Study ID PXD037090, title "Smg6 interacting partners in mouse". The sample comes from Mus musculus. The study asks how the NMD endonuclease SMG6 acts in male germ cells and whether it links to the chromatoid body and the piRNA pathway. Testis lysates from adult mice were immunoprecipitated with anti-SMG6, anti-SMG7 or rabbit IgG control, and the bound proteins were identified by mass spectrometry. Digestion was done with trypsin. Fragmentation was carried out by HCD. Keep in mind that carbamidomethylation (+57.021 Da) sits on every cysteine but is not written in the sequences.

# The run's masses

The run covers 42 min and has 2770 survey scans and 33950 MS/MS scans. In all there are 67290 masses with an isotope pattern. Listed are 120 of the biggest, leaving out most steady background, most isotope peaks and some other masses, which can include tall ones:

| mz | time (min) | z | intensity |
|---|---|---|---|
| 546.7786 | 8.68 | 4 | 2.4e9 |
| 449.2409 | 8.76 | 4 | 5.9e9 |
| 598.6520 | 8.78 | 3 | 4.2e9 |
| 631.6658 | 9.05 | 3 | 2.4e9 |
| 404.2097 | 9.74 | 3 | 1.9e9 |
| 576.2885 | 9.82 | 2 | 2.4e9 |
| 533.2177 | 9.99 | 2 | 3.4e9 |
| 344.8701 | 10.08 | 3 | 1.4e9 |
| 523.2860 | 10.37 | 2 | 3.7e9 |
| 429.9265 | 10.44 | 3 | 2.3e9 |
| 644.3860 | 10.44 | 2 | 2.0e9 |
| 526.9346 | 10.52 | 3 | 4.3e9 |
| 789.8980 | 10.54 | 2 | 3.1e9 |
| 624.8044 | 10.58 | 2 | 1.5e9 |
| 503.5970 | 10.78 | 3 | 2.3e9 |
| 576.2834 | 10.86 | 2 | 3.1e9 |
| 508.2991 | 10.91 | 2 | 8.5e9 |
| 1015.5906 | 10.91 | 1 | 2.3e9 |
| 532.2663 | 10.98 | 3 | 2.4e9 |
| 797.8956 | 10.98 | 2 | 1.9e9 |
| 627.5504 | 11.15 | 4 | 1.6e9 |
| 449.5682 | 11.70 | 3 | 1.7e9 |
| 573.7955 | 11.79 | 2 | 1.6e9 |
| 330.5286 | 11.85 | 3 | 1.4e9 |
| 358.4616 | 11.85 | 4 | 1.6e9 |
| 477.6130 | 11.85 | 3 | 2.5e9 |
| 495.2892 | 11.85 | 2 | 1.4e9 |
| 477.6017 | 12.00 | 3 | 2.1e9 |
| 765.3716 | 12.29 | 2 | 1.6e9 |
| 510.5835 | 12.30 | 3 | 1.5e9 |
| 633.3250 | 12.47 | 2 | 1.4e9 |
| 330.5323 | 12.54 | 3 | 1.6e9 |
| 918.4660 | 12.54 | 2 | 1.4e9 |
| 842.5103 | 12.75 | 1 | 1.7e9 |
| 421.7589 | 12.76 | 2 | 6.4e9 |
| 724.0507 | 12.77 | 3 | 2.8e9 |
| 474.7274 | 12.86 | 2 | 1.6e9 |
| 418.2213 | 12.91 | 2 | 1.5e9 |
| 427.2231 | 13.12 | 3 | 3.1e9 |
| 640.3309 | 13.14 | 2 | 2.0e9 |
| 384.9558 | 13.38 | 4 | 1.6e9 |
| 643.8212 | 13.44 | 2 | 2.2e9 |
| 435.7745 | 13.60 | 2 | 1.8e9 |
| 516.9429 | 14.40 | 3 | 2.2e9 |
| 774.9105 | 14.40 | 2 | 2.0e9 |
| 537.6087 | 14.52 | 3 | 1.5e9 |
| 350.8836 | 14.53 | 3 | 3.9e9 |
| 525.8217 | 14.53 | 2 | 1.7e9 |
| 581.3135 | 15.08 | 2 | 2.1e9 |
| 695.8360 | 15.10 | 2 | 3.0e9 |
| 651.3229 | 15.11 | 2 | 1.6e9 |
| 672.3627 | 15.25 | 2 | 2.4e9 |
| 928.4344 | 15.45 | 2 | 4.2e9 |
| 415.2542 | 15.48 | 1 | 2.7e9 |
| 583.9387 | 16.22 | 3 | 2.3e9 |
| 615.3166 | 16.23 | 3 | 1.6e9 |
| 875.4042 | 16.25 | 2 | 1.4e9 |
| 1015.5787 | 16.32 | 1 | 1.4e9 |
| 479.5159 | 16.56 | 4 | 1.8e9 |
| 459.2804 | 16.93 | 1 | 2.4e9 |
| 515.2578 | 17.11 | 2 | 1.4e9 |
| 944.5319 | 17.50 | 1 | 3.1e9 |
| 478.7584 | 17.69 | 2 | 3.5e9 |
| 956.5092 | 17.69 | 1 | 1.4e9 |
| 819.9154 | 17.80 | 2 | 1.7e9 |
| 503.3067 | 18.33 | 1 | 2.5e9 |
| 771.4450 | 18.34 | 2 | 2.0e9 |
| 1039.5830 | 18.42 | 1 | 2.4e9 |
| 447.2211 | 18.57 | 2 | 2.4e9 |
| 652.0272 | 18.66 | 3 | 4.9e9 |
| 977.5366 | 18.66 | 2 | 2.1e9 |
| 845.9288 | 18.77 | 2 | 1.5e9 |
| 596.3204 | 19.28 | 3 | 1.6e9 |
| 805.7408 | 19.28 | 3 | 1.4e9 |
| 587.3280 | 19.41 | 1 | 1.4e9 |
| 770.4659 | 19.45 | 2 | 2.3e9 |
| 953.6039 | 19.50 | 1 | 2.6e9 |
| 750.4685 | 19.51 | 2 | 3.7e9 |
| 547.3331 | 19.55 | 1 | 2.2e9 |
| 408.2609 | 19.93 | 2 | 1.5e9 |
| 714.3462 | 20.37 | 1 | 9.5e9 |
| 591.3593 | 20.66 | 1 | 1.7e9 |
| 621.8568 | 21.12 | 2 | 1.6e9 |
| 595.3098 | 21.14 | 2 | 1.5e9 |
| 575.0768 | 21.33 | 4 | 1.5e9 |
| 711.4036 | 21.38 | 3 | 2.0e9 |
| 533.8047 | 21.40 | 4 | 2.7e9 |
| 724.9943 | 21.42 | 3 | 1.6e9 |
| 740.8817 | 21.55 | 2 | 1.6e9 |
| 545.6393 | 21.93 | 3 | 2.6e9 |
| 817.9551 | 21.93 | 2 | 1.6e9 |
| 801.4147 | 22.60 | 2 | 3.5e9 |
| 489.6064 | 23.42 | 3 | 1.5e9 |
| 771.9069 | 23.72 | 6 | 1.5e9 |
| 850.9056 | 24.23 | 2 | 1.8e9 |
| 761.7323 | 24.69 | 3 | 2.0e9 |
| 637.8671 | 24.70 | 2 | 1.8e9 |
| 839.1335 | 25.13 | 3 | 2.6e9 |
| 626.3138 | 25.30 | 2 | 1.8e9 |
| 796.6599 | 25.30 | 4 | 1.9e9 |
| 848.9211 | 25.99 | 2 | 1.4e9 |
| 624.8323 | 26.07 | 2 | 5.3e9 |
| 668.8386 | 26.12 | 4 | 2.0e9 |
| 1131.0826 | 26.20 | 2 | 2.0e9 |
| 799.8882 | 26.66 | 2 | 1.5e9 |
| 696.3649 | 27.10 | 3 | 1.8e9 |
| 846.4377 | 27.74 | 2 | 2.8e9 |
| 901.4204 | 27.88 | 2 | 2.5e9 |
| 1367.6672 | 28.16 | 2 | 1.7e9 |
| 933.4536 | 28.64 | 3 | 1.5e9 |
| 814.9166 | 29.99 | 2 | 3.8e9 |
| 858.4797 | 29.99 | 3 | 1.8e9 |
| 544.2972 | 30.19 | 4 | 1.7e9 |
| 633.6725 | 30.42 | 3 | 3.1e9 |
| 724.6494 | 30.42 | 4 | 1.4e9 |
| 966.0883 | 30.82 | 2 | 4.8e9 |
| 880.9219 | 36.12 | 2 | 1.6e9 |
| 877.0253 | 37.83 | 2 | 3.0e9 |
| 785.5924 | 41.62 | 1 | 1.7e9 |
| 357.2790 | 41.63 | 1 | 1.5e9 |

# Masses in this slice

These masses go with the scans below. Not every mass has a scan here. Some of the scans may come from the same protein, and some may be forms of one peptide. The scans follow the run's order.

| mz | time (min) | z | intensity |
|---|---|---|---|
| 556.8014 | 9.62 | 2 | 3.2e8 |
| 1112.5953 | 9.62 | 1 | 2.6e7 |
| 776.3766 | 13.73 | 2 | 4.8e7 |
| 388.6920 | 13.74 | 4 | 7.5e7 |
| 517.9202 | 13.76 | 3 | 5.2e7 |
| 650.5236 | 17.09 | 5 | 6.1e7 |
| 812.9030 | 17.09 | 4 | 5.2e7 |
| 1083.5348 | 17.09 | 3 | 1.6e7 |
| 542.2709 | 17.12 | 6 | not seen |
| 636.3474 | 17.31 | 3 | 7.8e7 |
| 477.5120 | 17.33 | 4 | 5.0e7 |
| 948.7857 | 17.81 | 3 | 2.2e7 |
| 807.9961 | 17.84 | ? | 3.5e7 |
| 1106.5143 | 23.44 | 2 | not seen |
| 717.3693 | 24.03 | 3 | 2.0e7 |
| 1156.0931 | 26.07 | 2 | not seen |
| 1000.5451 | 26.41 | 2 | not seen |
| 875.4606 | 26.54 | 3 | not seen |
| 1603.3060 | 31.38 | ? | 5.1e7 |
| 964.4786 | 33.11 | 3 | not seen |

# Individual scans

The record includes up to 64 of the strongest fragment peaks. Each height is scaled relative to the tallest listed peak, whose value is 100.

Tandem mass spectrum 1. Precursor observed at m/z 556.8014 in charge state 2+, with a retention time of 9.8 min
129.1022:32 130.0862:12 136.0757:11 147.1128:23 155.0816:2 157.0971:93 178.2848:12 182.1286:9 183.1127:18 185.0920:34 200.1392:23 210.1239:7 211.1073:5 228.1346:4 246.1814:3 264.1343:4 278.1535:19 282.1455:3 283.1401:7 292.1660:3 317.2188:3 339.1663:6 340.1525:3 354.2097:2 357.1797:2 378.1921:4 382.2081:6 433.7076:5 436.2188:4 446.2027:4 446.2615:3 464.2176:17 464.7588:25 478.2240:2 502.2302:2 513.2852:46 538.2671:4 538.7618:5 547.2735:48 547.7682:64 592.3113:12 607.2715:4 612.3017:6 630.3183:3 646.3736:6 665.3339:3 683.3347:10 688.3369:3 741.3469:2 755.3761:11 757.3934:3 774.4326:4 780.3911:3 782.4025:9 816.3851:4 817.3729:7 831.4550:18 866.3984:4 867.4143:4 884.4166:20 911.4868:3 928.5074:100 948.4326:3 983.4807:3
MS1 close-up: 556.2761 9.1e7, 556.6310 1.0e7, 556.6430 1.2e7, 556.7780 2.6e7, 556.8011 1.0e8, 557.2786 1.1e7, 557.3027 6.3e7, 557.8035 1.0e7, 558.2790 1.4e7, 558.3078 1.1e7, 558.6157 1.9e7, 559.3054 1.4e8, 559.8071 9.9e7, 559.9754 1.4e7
Peak annotations:
y9	928.5074
a2	157.0971
y10++	513.2852
b2	185.0920
y1-H2O	129.1022
y9++	464.7588
internal QV-CO	200.1392
y1	147.1128
y8	831.4550
y1-NH3	130.0862
internal PGQ	283.1401
y6	646.3736
internal PGQV	382.2081
internal PGQVTE	612.3017
b4	339.1663
internal QV	228.1346
b3-H2O	264.1343
b9	867.4143
y7	774.4326
y4	446.2615
y3	317.2188
b3	282.1455
y2	246.1814
y9-NH3	911.4868
internal PG	155.0816
Rank 1: SPPGQVTEAVK - high
Protein: Aldo-keto reductase family 1 member B1 (Akr1b1, P45376)

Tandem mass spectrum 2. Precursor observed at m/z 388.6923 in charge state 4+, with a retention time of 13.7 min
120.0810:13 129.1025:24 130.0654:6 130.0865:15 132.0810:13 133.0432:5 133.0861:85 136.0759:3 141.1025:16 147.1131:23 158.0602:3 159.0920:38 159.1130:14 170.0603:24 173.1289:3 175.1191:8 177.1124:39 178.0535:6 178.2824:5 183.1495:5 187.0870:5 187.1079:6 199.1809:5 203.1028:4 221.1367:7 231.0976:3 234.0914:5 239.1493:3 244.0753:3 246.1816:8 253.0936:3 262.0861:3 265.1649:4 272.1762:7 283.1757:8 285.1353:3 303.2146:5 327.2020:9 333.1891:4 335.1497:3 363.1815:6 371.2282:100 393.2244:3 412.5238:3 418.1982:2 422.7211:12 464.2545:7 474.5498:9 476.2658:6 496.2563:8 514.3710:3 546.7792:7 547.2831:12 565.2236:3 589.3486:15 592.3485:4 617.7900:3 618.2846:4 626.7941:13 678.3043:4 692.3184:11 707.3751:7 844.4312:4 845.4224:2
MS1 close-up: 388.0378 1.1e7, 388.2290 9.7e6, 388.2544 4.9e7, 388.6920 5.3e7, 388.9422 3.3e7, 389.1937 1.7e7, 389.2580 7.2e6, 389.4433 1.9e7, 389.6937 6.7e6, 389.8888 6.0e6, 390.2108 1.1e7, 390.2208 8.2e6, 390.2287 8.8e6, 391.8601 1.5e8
Peak annotations:
immonium W	159.0920
y1-H2O	129.1025
y1	147.1131
y1-NH3	130.0865
y10++	626.7941
immonium F	120.0810
y7++	422.7211
y2	246.1816
y8++	496.2563
a2	272.1762
y9++	546.7792
y6	707.3751
y4	464.2545
immonium C(cam)	133.0432
y5	592.3485
y7	844.4312
y10-NH3++	618.2846
y10-H2O++	617.7900
y10+++	418.1982
Rank 1: LWCTFHDKSMVK - high
Protein: Aldo-keto reductase family 1 member B1 (Akr1b1, P45376)

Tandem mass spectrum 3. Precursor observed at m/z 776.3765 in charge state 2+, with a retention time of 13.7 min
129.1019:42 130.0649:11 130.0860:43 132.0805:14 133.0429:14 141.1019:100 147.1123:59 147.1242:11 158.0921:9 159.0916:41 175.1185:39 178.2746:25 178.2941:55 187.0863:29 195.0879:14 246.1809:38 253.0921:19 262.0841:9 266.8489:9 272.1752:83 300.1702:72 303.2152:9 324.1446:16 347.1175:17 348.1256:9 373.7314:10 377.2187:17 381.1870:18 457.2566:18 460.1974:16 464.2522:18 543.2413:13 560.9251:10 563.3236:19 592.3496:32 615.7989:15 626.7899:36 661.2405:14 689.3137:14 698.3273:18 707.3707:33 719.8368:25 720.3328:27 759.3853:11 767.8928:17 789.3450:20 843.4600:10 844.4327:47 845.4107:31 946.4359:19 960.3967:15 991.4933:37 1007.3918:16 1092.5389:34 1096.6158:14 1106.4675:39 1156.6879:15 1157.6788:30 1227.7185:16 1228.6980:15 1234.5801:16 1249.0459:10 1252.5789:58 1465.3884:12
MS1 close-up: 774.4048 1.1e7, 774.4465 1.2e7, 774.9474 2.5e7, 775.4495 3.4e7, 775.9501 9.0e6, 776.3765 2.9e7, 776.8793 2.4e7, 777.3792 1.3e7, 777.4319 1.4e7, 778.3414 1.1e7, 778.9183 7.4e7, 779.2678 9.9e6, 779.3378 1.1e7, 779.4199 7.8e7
Same neutral mass as scan 2, in a different charge state and at about the same time. The peaks in common include scan 2's y1, y2, y4, y5, y6, y7 and y10++.
Peak annotations:
a2	272.1752
b2	300.1702
y1	147.1123
y10	1252.5789
y7	844.4327
y1-NH3	130.0860
y1-H2O	129.1019
immonium W	159.0916
y2	246.1809
y8	991.4933
y10++	626.7899
y9	1092.5389
y6	707.3707
y5	592.3496
y11++ isotope	720.3328
y11++	719.8368
internal HD	253.0921
internal HDK	381.1870
y4	464.2522
y3	377.2187
internal WC	347.1175
b3	460.1974
y10-H2O	1234.5801
b7	960.3967
immonium C(cam)	133.0429
b4-H2O	543.2413
internal CT	262.0841
Rank 1: LWCTFHDKSMVK - high
Protein: Aldo-keto reductase family 1 member B1 (Akr1b1, P45376)

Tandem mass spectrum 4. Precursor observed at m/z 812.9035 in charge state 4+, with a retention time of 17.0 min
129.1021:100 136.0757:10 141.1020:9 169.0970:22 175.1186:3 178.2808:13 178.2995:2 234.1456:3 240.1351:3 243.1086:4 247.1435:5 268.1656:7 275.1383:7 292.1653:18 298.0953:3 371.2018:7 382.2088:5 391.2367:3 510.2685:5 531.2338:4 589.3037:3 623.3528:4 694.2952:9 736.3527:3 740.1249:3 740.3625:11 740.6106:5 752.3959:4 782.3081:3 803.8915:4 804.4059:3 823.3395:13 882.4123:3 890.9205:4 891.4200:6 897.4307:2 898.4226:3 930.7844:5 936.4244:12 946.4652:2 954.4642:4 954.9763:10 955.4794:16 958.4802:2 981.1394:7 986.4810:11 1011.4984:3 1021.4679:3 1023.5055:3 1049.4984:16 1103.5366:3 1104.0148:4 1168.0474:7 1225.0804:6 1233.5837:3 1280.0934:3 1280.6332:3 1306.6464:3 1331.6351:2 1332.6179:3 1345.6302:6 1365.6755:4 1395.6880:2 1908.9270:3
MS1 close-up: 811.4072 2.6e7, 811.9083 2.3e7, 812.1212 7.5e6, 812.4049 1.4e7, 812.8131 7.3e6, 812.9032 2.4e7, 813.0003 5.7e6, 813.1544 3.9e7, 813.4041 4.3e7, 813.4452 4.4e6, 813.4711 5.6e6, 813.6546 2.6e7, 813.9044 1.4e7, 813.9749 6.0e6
Peak annotations:
y1-H2O	129.1021
b2	292.1653
y8	1049.4984
y15++ isotope	955.4794
y6	823.3395
y7	936.4244
y24+++	986.4810
y15++	954.9763
immonium Y	136.0757
y5	694.2952
y18++	1168.0474
b2-NH3	275.1383
internal PAV	268.1656
y3	371.2018
y21++	1345.6302
internal PAVNQ	510.2685
internal PAVN	382.2088
y4	531.2338
internal PAVNQI	623.3528
y17++	1103.5366
y2	234.1456
y9++	589.3037
y15	1908.9270
y10	1306.6464
y16++	1023.5055
y20-NH3++	1280.0934
y21+++	897.4307
y15-NH3++	946.4652
Rank 1: YKPAVNQIECHPYLTQEKLIEYCHSK - high
Protein: Aldo-keto reductase family 1 member B1 (Akr1b1, P45376)

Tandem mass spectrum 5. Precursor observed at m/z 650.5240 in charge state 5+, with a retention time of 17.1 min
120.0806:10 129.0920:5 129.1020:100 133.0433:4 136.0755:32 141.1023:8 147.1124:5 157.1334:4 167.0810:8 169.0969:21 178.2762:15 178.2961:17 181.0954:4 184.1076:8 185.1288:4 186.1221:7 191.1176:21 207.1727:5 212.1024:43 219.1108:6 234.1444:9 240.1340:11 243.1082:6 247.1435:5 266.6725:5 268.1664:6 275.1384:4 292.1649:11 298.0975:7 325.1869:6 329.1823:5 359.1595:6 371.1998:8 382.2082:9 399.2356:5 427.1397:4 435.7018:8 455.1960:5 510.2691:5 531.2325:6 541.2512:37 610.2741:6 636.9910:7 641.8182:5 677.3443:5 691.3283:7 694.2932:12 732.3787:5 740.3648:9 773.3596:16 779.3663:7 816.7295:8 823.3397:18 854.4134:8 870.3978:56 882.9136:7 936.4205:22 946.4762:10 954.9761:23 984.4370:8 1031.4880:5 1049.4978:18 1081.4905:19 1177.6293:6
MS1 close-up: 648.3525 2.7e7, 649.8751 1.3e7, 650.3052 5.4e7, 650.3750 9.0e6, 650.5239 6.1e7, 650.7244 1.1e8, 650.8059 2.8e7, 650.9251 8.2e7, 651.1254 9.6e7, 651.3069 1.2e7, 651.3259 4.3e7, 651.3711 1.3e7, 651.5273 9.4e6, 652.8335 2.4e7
The same neutral mass as scan 4, in a different charge state and at about the same time. Shared peaks include scan 4's y2, y3, y4, y5, y6, y7, y8 and y15++.
Peak annotations:
y1-H2O	129.1020
immonium Y	136.0755
y15++	954.9761
y7	936.4205
y6	823.3397
y8	1049.4978
y5	694.2932
b2	292.1649
y15-NH3++	946.4762
y2	234.1444
internal PAVN	382.2082
y3	371.1998
y19+++	816.7295
b17+++	691.3283
y15+++	636.9910
y4	531.2325
internal PAV	268.1664
y8-H2O	1031.4880
internal PAVNQ	510.2691
y1	147.1124
b2-NH3	275.1384
internal ECH	427.1397
immonium C(cam)	133.0433
Rank 1: YKPAVNQIECHPYLTQEKLIEYCHSK - fairly high
Protein: Aldo-keto reductase family 1 member B1 (Akr1b1, P45376)

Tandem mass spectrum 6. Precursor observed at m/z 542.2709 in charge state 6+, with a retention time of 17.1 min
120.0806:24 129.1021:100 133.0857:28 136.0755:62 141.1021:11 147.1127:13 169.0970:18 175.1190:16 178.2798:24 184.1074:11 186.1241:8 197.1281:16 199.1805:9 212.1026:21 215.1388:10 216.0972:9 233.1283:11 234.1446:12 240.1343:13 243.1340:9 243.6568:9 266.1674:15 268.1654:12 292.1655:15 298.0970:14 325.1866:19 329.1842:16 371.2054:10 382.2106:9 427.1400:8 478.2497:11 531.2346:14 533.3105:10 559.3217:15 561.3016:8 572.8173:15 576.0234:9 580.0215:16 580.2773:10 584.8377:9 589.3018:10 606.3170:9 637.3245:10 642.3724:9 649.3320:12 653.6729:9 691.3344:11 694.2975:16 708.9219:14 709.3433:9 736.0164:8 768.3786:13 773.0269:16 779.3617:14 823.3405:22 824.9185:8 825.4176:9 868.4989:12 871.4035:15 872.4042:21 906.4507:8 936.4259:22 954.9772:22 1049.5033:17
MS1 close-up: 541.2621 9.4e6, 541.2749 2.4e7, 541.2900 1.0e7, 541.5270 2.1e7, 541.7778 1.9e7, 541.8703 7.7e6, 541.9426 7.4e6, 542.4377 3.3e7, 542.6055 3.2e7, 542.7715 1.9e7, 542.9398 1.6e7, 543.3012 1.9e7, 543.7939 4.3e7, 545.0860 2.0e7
The same neutral mass as scan 5, in a different charge state and at about the same time. The peaks in common include that scan's y2, y3, y4, y5, y6, y7, y8 and y15++.
Peak annotations:
y1-H2O	129.1021
immonium Y	136.0755
y6	823.3405
y7	936.4259
y15++	954.9772
y8	1049.5033
y5	694.2975
b2	292.1655
b5	559.3217
y4	531.2346
y1	147.1127
y12++	768.3786
y2	234.1446
internal PAV	268.1654
b17+++	691.3344
y3	371.2054
y9++	589.3018
y13++ isotope	825.4176
internal PAVN	382.2106
y11-NH3++	709.3433
internal ECH	427.1400
y14++	906.4507
y13++	824.9185
y17+++	736.0164
Rank 1: YKPAVNQIECHPYLTQEKLIEYCHSK - high
Protein: Aldo-keto reductase family 1 member B1 (Akr1b1, P45376)

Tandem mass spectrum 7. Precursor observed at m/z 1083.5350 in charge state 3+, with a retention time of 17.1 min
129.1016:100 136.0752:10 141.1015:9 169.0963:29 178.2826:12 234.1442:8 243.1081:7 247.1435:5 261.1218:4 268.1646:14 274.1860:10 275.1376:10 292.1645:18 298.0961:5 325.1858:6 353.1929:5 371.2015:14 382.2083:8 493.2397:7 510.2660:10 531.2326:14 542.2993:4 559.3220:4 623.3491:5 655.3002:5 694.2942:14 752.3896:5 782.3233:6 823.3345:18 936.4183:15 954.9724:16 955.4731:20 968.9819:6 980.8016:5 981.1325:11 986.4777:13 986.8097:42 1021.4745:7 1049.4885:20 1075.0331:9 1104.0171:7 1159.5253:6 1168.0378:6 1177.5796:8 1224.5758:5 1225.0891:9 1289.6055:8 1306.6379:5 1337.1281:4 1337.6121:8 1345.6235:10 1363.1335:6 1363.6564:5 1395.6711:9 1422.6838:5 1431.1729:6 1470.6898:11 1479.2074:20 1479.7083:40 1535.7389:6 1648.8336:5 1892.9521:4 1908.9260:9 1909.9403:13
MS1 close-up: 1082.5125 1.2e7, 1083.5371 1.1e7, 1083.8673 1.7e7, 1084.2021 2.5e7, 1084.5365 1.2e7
Same neutral mass as scan 5, at another charge and at about the same time. Shared peaks include that scan's y2, y3, y4, y5, y6, y7, y8 and y15++.
Peak annotations:
y1-H2O	129.1016
y24+++ isotope	986.8097
y24++ isotope	1479.7083
y8	1049.4885
y15++ isotope	955.4731
y24++	1479.2074
y6	823.3345
b2	292.1645
y15++	954.9724
y7	936.4183
y5	694.2942
y4	531.2326
y3	371.2015
internal PAV	268.1646
y24+++	986.4777
y15 isotope	1909.9403
y24-NH3++	1470.6898
immonium Y	136.0752
y21++	1345.6235
b2-NH3	275.1376
internal PAVNQ	510.2660
y15	1908.9260
y9	1177.5796
y10-NH3	1289.6055
internal PAVN	382.2083
y2	234.1442
y12	1535.7389
y18++	1168.0378
b23-NH3++	1431.1729
y18-NH3++	1159.5253
internal PAVNQI	623.3491
y13	1648.8336
y19++	1224.5758
y10	1306.6379
y3-H2O	353.1929
y21-NH3++	1337.1281
b5	559.3220
b5-NH3	542.2993
Rank 1: YKPAVNQIECHPYLTQEKLIEYCHSK - high
Protein: Aldo-keto reductase family 1 member B1 (Akr1b1, P45376)

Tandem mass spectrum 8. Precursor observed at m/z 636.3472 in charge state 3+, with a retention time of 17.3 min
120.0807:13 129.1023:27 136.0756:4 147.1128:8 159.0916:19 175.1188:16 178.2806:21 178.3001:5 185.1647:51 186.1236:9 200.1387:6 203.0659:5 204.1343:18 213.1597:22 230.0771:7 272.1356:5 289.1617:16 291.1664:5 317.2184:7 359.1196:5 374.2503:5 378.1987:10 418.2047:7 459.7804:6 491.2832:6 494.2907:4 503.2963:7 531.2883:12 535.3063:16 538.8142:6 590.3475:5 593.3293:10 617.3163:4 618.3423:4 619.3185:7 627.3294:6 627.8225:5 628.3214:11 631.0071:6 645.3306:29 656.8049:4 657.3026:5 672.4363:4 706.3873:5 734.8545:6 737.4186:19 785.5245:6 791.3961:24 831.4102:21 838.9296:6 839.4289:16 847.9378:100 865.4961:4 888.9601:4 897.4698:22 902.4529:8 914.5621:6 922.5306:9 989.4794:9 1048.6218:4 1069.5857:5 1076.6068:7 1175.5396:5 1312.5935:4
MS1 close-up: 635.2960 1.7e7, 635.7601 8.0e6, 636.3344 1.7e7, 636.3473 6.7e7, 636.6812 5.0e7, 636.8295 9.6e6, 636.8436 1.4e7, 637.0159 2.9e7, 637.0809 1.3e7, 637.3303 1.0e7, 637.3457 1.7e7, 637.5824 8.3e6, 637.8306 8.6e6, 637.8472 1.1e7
Peak annotations:
y14++	847.9378
a2	185.1647
y5	645.3306
y13++	791.3961
b2	213.1597
y15++	897.4698
y6	831.4102
immonium W	159.0916
y14-NH3++	839.4289
y2	289.1617
y1	175.1188
y4	531.2883
y8	989.4794
y7	902.4529
b9++	503.2963
y3	418.2047
y12++	734.8545
b10++	538.8142
b8++	459.7804
y14-H2O++	838.9296
y10	1175.5396
y2-NH3	272.1356
y11++ isotope	657.3026
y11++	656.8049
b9-H2O++	494.2907
y15-NH3++	888.9601
y11	1312.5935
Rank 1: LVLIRHGESAWNLENR - high
Protein: Phosphoglycerate mutase 1 (Pgam1, Q9DBJ1)

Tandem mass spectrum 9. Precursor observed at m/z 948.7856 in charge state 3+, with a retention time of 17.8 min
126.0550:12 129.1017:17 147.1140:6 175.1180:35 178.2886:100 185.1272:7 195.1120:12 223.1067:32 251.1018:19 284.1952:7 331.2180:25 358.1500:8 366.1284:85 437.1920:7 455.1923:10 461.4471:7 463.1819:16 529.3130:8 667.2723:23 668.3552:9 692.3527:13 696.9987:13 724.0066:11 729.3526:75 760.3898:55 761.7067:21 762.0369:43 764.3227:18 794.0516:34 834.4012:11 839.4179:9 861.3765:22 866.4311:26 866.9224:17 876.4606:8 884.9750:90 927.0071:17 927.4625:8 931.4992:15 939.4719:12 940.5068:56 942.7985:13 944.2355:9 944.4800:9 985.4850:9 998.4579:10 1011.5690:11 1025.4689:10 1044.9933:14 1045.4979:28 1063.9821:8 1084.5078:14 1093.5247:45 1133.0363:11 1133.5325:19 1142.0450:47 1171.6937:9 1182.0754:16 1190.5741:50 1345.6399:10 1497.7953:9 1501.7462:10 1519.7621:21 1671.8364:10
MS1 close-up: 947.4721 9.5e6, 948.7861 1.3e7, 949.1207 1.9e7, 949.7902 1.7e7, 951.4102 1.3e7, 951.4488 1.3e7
Peak annotations:
b3	366.1284
y12++	760.3898
y20++	1190.5741
y19++	1142.0450
y18++	1093.5247
y1	175.1180
a2	223.1067
y17++ isotope	1045.4979
y14++	866.4311
y2	331.2180
internal PPMEPD	667.2723
y12	1519.7621
b2	251.1018
y19-NH3++	1133.5325
y20-NH3++	1182.0754
y18-H2O++	1084.5078
y17++	1044.9933
y19-H2O++	1133.0363
internal PPME	455.1923
y12-H2O	1501.7462
Rank 1: SYDVPPPPMEPDHPFYSNISKDRR - fairly high
Protein: Phosphoglycerate mutase 1 (Pgam1, Q9DBJ1)

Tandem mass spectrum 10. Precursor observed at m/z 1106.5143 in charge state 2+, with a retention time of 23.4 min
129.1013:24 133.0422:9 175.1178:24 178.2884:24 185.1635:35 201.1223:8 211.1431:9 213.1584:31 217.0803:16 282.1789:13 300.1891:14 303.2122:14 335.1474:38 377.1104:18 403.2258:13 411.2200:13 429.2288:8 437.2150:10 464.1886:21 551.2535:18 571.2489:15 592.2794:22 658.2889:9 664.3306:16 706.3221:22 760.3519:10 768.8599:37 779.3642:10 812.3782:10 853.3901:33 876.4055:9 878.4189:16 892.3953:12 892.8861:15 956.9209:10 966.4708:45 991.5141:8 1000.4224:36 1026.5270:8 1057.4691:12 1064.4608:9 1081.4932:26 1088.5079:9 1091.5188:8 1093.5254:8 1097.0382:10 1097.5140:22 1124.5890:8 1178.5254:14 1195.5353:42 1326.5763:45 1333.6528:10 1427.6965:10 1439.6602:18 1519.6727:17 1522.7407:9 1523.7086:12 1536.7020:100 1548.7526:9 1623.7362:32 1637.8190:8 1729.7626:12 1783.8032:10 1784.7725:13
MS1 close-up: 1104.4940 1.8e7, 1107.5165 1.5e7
Peak annotations:
y12	1536.7020
y7	966.4708
y10	1326.5763
y9	1195.5353
y2	335.1474
y12++	768.8599
y16++	1000.4224
a2	185.1635
y6	853.3901
y13	1623.7362
b2	213.1584
y8	1081.4932
y1	175.1178
p-H2O++	1097.5140
y4	592.2794
y5	706.3221
y3	464.1886
internal SEC	377.1104
y11	1439.6602
y12-NH3	1519.6727
internal SE	217.0803
b5-H2O	571.2489
y9-NH3	1178.5254
b3	300.1891
b4-H2O	411.2200
b3-H2O	282.1789
y14++	892.3953
y14	1783.8032
y15++	956.9209
y13++	812.3782
y12-NH3++	760.3519
immonium C(cam)	133.0422
internal PL	211.1431
b6-H2O	658.2889
y8-NH3	1064.4608
b4	429.2288
internal LS	201.1223
Rank 1: VLSECSPLMNDIFNKECR - high
Protein: Coatomer subunit beta (Copb1, Q9JIF7)

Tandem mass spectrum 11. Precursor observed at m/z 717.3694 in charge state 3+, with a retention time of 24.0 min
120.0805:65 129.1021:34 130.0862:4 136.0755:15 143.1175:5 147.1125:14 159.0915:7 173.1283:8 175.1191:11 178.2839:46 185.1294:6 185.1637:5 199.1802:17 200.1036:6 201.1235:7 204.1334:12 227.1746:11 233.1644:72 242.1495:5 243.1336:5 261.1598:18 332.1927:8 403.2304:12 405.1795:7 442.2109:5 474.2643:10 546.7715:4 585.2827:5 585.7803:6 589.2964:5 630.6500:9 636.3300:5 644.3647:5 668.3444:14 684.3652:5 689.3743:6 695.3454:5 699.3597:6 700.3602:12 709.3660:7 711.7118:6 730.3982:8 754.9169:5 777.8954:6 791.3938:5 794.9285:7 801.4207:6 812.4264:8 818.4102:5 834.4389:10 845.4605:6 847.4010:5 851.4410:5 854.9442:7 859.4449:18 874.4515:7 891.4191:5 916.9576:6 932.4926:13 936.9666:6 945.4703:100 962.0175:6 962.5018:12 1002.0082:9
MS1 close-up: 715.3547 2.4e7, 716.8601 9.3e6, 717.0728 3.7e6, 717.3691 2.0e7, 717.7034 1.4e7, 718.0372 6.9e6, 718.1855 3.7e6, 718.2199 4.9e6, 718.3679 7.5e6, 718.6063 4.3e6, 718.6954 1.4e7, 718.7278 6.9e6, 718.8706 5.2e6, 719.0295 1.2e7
Peak annotations:
y18++	945.4703
a2	233.1644
immonium F	120.0805
y1-H2O	129.1021
y16++	859.4449
b2	261.1598
y19+++	668.3444
y1	147.1125
y2	204.1334
y4	403.2304
y5	474.2643
y19++	1002.0082
y18+++	630.6500
y14++	730.3982
internal TV-CO	173.1283
y3	332.1927
y15++	794.9285
internal TV	201.1235
b16++	874.4515
y18-NH3++	936.9666
internal AQ	200.1036
y17++	916.9576
internal AVA	242.1495
b8	891.4191
y7	644.3647
y1-NH3	130.0862
Rank 1: FLGDEETVRKAMEAVAAQGK - high
Protein: Phosphoglycerate mutase 1 (Pgam1, Q9DBJ1) (or a close relative)

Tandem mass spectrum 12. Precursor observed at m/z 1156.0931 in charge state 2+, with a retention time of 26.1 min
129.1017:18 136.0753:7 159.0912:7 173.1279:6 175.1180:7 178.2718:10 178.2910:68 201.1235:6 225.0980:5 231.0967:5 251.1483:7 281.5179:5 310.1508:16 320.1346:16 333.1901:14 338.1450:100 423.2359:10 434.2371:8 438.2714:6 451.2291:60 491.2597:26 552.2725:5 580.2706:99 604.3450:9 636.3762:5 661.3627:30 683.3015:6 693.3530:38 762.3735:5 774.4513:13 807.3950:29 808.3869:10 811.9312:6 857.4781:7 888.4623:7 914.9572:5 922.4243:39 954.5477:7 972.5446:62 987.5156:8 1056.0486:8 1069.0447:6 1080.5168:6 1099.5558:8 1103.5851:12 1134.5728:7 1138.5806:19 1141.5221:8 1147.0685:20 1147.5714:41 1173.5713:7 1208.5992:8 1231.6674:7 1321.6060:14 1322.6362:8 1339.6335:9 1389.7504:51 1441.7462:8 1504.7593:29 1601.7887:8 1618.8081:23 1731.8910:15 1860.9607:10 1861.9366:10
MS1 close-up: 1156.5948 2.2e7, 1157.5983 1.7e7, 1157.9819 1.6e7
Peak annotations:
y9	972.5446
y13	1389.7504
p-NH3++	1147.5714
b8	922.4243
y6	661.3627
y4	491.2597
p-H2O++	1147.0685
y1-H2O	129.1017
y2	333.1901
b12-H2O	1321.6060
y7	774.4513
y10	1103.5851
b7	808.3869
y5	604.3450
b12	1339.6335
b11	1208.5992
y3	434.2371
y9-H2O	954.5477
immonium W	159.0912
y11	1231.6674
y8-H2O	857.4781
b10	1080.5168
Rank 1: (+43.01)-ASHLELNNGTKMPTLGLGTWK - very low
Protein: Aldo-keto reductase family 1 member B1 (Akr1b1, P45376), if the peptide is right

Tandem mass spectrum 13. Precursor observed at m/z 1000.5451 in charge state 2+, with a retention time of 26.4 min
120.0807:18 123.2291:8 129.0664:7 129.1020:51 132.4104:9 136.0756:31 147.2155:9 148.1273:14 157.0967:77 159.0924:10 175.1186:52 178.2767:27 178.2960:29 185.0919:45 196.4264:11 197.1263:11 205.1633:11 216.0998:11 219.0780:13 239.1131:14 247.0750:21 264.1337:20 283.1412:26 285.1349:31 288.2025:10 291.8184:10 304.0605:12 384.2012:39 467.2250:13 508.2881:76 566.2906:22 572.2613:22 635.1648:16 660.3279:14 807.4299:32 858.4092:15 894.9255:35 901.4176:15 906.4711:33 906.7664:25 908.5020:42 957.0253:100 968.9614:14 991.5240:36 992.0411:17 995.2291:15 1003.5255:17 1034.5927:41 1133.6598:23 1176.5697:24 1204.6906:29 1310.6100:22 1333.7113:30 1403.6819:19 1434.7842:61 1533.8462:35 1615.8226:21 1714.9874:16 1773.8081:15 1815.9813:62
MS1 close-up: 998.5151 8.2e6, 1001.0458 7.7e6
Compared with scan 1, this peptide measures about 887.49 Da heavier. Recurring here: scan 1's b2. Shifted by that mass: that scan's y1 to 1034.5927 (y9 here), y2 to 1133.6598 (y10 here), y3 to 1204.6906 (y11 here), y6 to 1533.8462 (y14 here), y9 to 1815.9813 (y17 here).
Peak annotations:
y18++	957.0253
a2	157.0967
y4	508.2881
y17	1815.9813
y13	1434.7842
y1	175.1186
b2	185.0919
y17++	908.5020
y9	1034.5927
p-H2O++	991.5240
y14	1533.8462
y7	807.4299
immonium Y	136.0756
y11	1204.6906
internal PGQ	283.1412
y10	1133.6598
b6	566.2906
b3-H2O	264.1337
p-NH3++	992.0411
b5	467.2250
Rank 1: SPPGQVTEAVKVAIDLGYR - high
Protein: Aldo-keto reductase family 1 member B1 (Akr1b1, P45376)

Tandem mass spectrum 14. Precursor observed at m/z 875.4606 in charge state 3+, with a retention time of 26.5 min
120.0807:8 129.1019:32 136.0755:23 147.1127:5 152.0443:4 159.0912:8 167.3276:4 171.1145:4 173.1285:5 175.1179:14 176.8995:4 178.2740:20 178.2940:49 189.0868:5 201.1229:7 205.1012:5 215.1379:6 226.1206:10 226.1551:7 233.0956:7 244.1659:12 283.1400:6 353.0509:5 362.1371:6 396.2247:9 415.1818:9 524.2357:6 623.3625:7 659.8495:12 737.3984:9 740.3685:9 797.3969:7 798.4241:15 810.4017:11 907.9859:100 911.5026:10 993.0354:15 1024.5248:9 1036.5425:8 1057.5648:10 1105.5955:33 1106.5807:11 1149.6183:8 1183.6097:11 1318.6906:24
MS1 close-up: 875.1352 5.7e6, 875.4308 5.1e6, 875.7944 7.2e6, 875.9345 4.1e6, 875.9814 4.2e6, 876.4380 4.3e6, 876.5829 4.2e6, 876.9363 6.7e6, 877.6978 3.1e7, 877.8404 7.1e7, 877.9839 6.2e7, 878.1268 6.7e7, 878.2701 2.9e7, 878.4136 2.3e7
Peak annotations:
y16++	907.9859
y20++	1105.5955
immonium Y	136.0755
y18++	993.0354
y1	175.1179
b8	810.4017
b4	415.1818
internal PQGI	396.2247
y11++	623.3625
internal PQG	283.1400
b2	171.1145
Rank 1: IGEDPQGIPNNLMPYVSQVAIGRR - fairly high
Protein: UDP-glucose 4-epimerase (Gale, Q8R059)

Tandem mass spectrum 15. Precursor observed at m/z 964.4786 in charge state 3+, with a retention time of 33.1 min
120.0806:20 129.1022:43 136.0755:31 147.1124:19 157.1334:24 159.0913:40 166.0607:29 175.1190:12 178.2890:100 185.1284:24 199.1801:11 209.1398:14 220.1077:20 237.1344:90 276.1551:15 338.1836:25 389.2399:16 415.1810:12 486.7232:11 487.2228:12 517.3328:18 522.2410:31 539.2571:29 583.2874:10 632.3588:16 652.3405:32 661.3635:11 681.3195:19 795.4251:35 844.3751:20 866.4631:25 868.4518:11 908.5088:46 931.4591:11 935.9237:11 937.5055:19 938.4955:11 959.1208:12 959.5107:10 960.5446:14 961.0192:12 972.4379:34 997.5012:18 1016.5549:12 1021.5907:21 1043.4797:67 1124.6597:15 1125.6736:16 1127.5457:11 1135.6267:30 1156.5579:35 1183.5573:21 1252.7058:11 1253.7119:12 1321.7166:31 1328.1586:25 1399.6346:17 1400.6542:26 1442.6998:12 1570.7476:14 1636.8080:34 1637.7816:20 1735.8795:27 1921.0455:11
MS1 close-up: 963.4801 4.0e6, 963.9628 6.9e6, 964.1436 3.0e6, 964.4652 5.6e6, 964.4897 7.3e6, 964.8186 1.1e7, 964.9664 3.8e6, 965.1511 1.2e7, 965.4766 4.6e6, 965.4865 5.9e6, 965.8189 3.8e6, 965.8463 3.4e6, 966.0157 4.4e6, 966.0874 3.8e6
Peak annotations:
b2	237.1344
b9	1043.4797
y7	908.5088
y1-H2O	129.1022
immonium W	159.0913
y6	795.4251
b10	1156.5579
y13	1636.8080
b8	972.4379
y10	1321.7166
immonium Y	136.0755
b9++	522.2410
y9	1135.6267
y14	1735.8795
b3	338.1836
y22++	1328.1586
internal AI-CO	157.1334
internal AI	185.1284
y8	1021.5907
b7	844.3751
b6	681.3195
y1	147.1124
y4	517.3328
y5	632.3588
y3	389.2399
y2	276.1551
a2	209.1398
b14	1570.7476
internal VDAE	415.1810
b8++ isotope	487.2228
y10++	661.3635
b8++	486.7232
y23+++	931.4591
b16++	935.9237
y14++	868.4518
Rank 1: VHTVEDYQAIVDAEWNILYDKLEK - fairly high
Protein: T-complex protein 1 subunit eta (Cct7, P80313)

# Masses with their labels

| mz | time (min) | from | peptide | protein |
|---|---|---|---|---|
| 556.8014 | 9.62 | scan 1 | SPPGQVTEAVK | Akr1b1 |
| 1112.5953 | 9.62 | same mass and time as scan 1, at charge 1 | SPPGQVTEAVK | Akr1b1 |
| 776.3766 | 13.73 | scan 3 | LWCTFHDKSMVK | Akr1b1 |
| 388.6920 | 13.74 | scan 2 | LWCTFHDKSMVK | Akr1b1 |
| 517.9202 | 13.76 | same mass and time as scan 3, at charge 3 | LWCTFHDKSMVK | Akr1b1 |
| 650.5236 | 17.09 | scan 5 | YKPAVNQIECHPYLTQEKLIEYCHSK | Akr1b1 |
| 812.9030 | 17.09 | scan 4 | YKPAVNQIECHPYLTQEKLIEYCHSK | Akr1b1 |
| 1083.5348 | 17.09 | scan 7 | YKPAVNQIECHPYLTQEKLIEYCHSK | Akr1b1 |
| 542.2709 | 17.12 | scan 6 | YKPAVNQIECHPYLTQEKLIEYCHSK | Akr1b1 |
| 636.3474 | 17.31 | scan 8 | LVLIRHGESAWNLENR | Pgam1 |
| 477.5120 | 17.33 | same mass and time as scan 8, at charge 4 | LVLIRHGESAWNLENR | Pgam1 |
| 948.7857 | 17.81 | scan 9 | SYDVPPPPMEPDHPFYSNISKDRR | Pgam1 |
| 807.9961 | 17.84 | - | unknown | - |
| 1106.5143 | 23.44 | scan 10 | VLSECSPLMNDIFNKECR | Copb1 |
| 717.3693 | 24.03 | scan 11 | FLGDEETVRKAMEAVAAQGK | Pgam1 (or a close relative) |
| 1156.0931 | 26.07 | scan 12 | (+43.01)-ASHLELNNGTKMPTLGLGTWK (only a guess) | Akr1b1, if the peptide is right |
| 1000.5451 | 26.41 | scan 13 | SPPGQVTEAVKVAIDLGYR | Akr1b1 |
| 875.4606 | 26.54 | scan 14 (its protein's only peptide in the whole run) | IGEDPQGIPNNLMPYVSQVAIGRR | Gale (rests on one peptide) |
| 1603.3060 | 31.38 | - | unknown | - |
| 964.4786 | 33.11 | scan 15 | VHTVEDYQAIVDAEWNILYDKLEK | Cct7 |

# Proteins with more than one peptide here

- Scans 1, 2, 3, 4, 5, 6, 7 and 13: 4 peptides of Aldo-keto reductase family 1 member B1 (Akr1b1, P45376). These scans cover residues 23-41, 79-90 and 178-203 of its 316 residues. Scan 12 may belong here too.
- Scans 8, 9 and 11: 3 peptides of Phosphoglycerate mutase 1 (Pgam1, Q9DBJ1). These scans cover residues 6-21, 118-141 and 232-251 of its 254 residues. 1 of the peptides could also come from a close relative.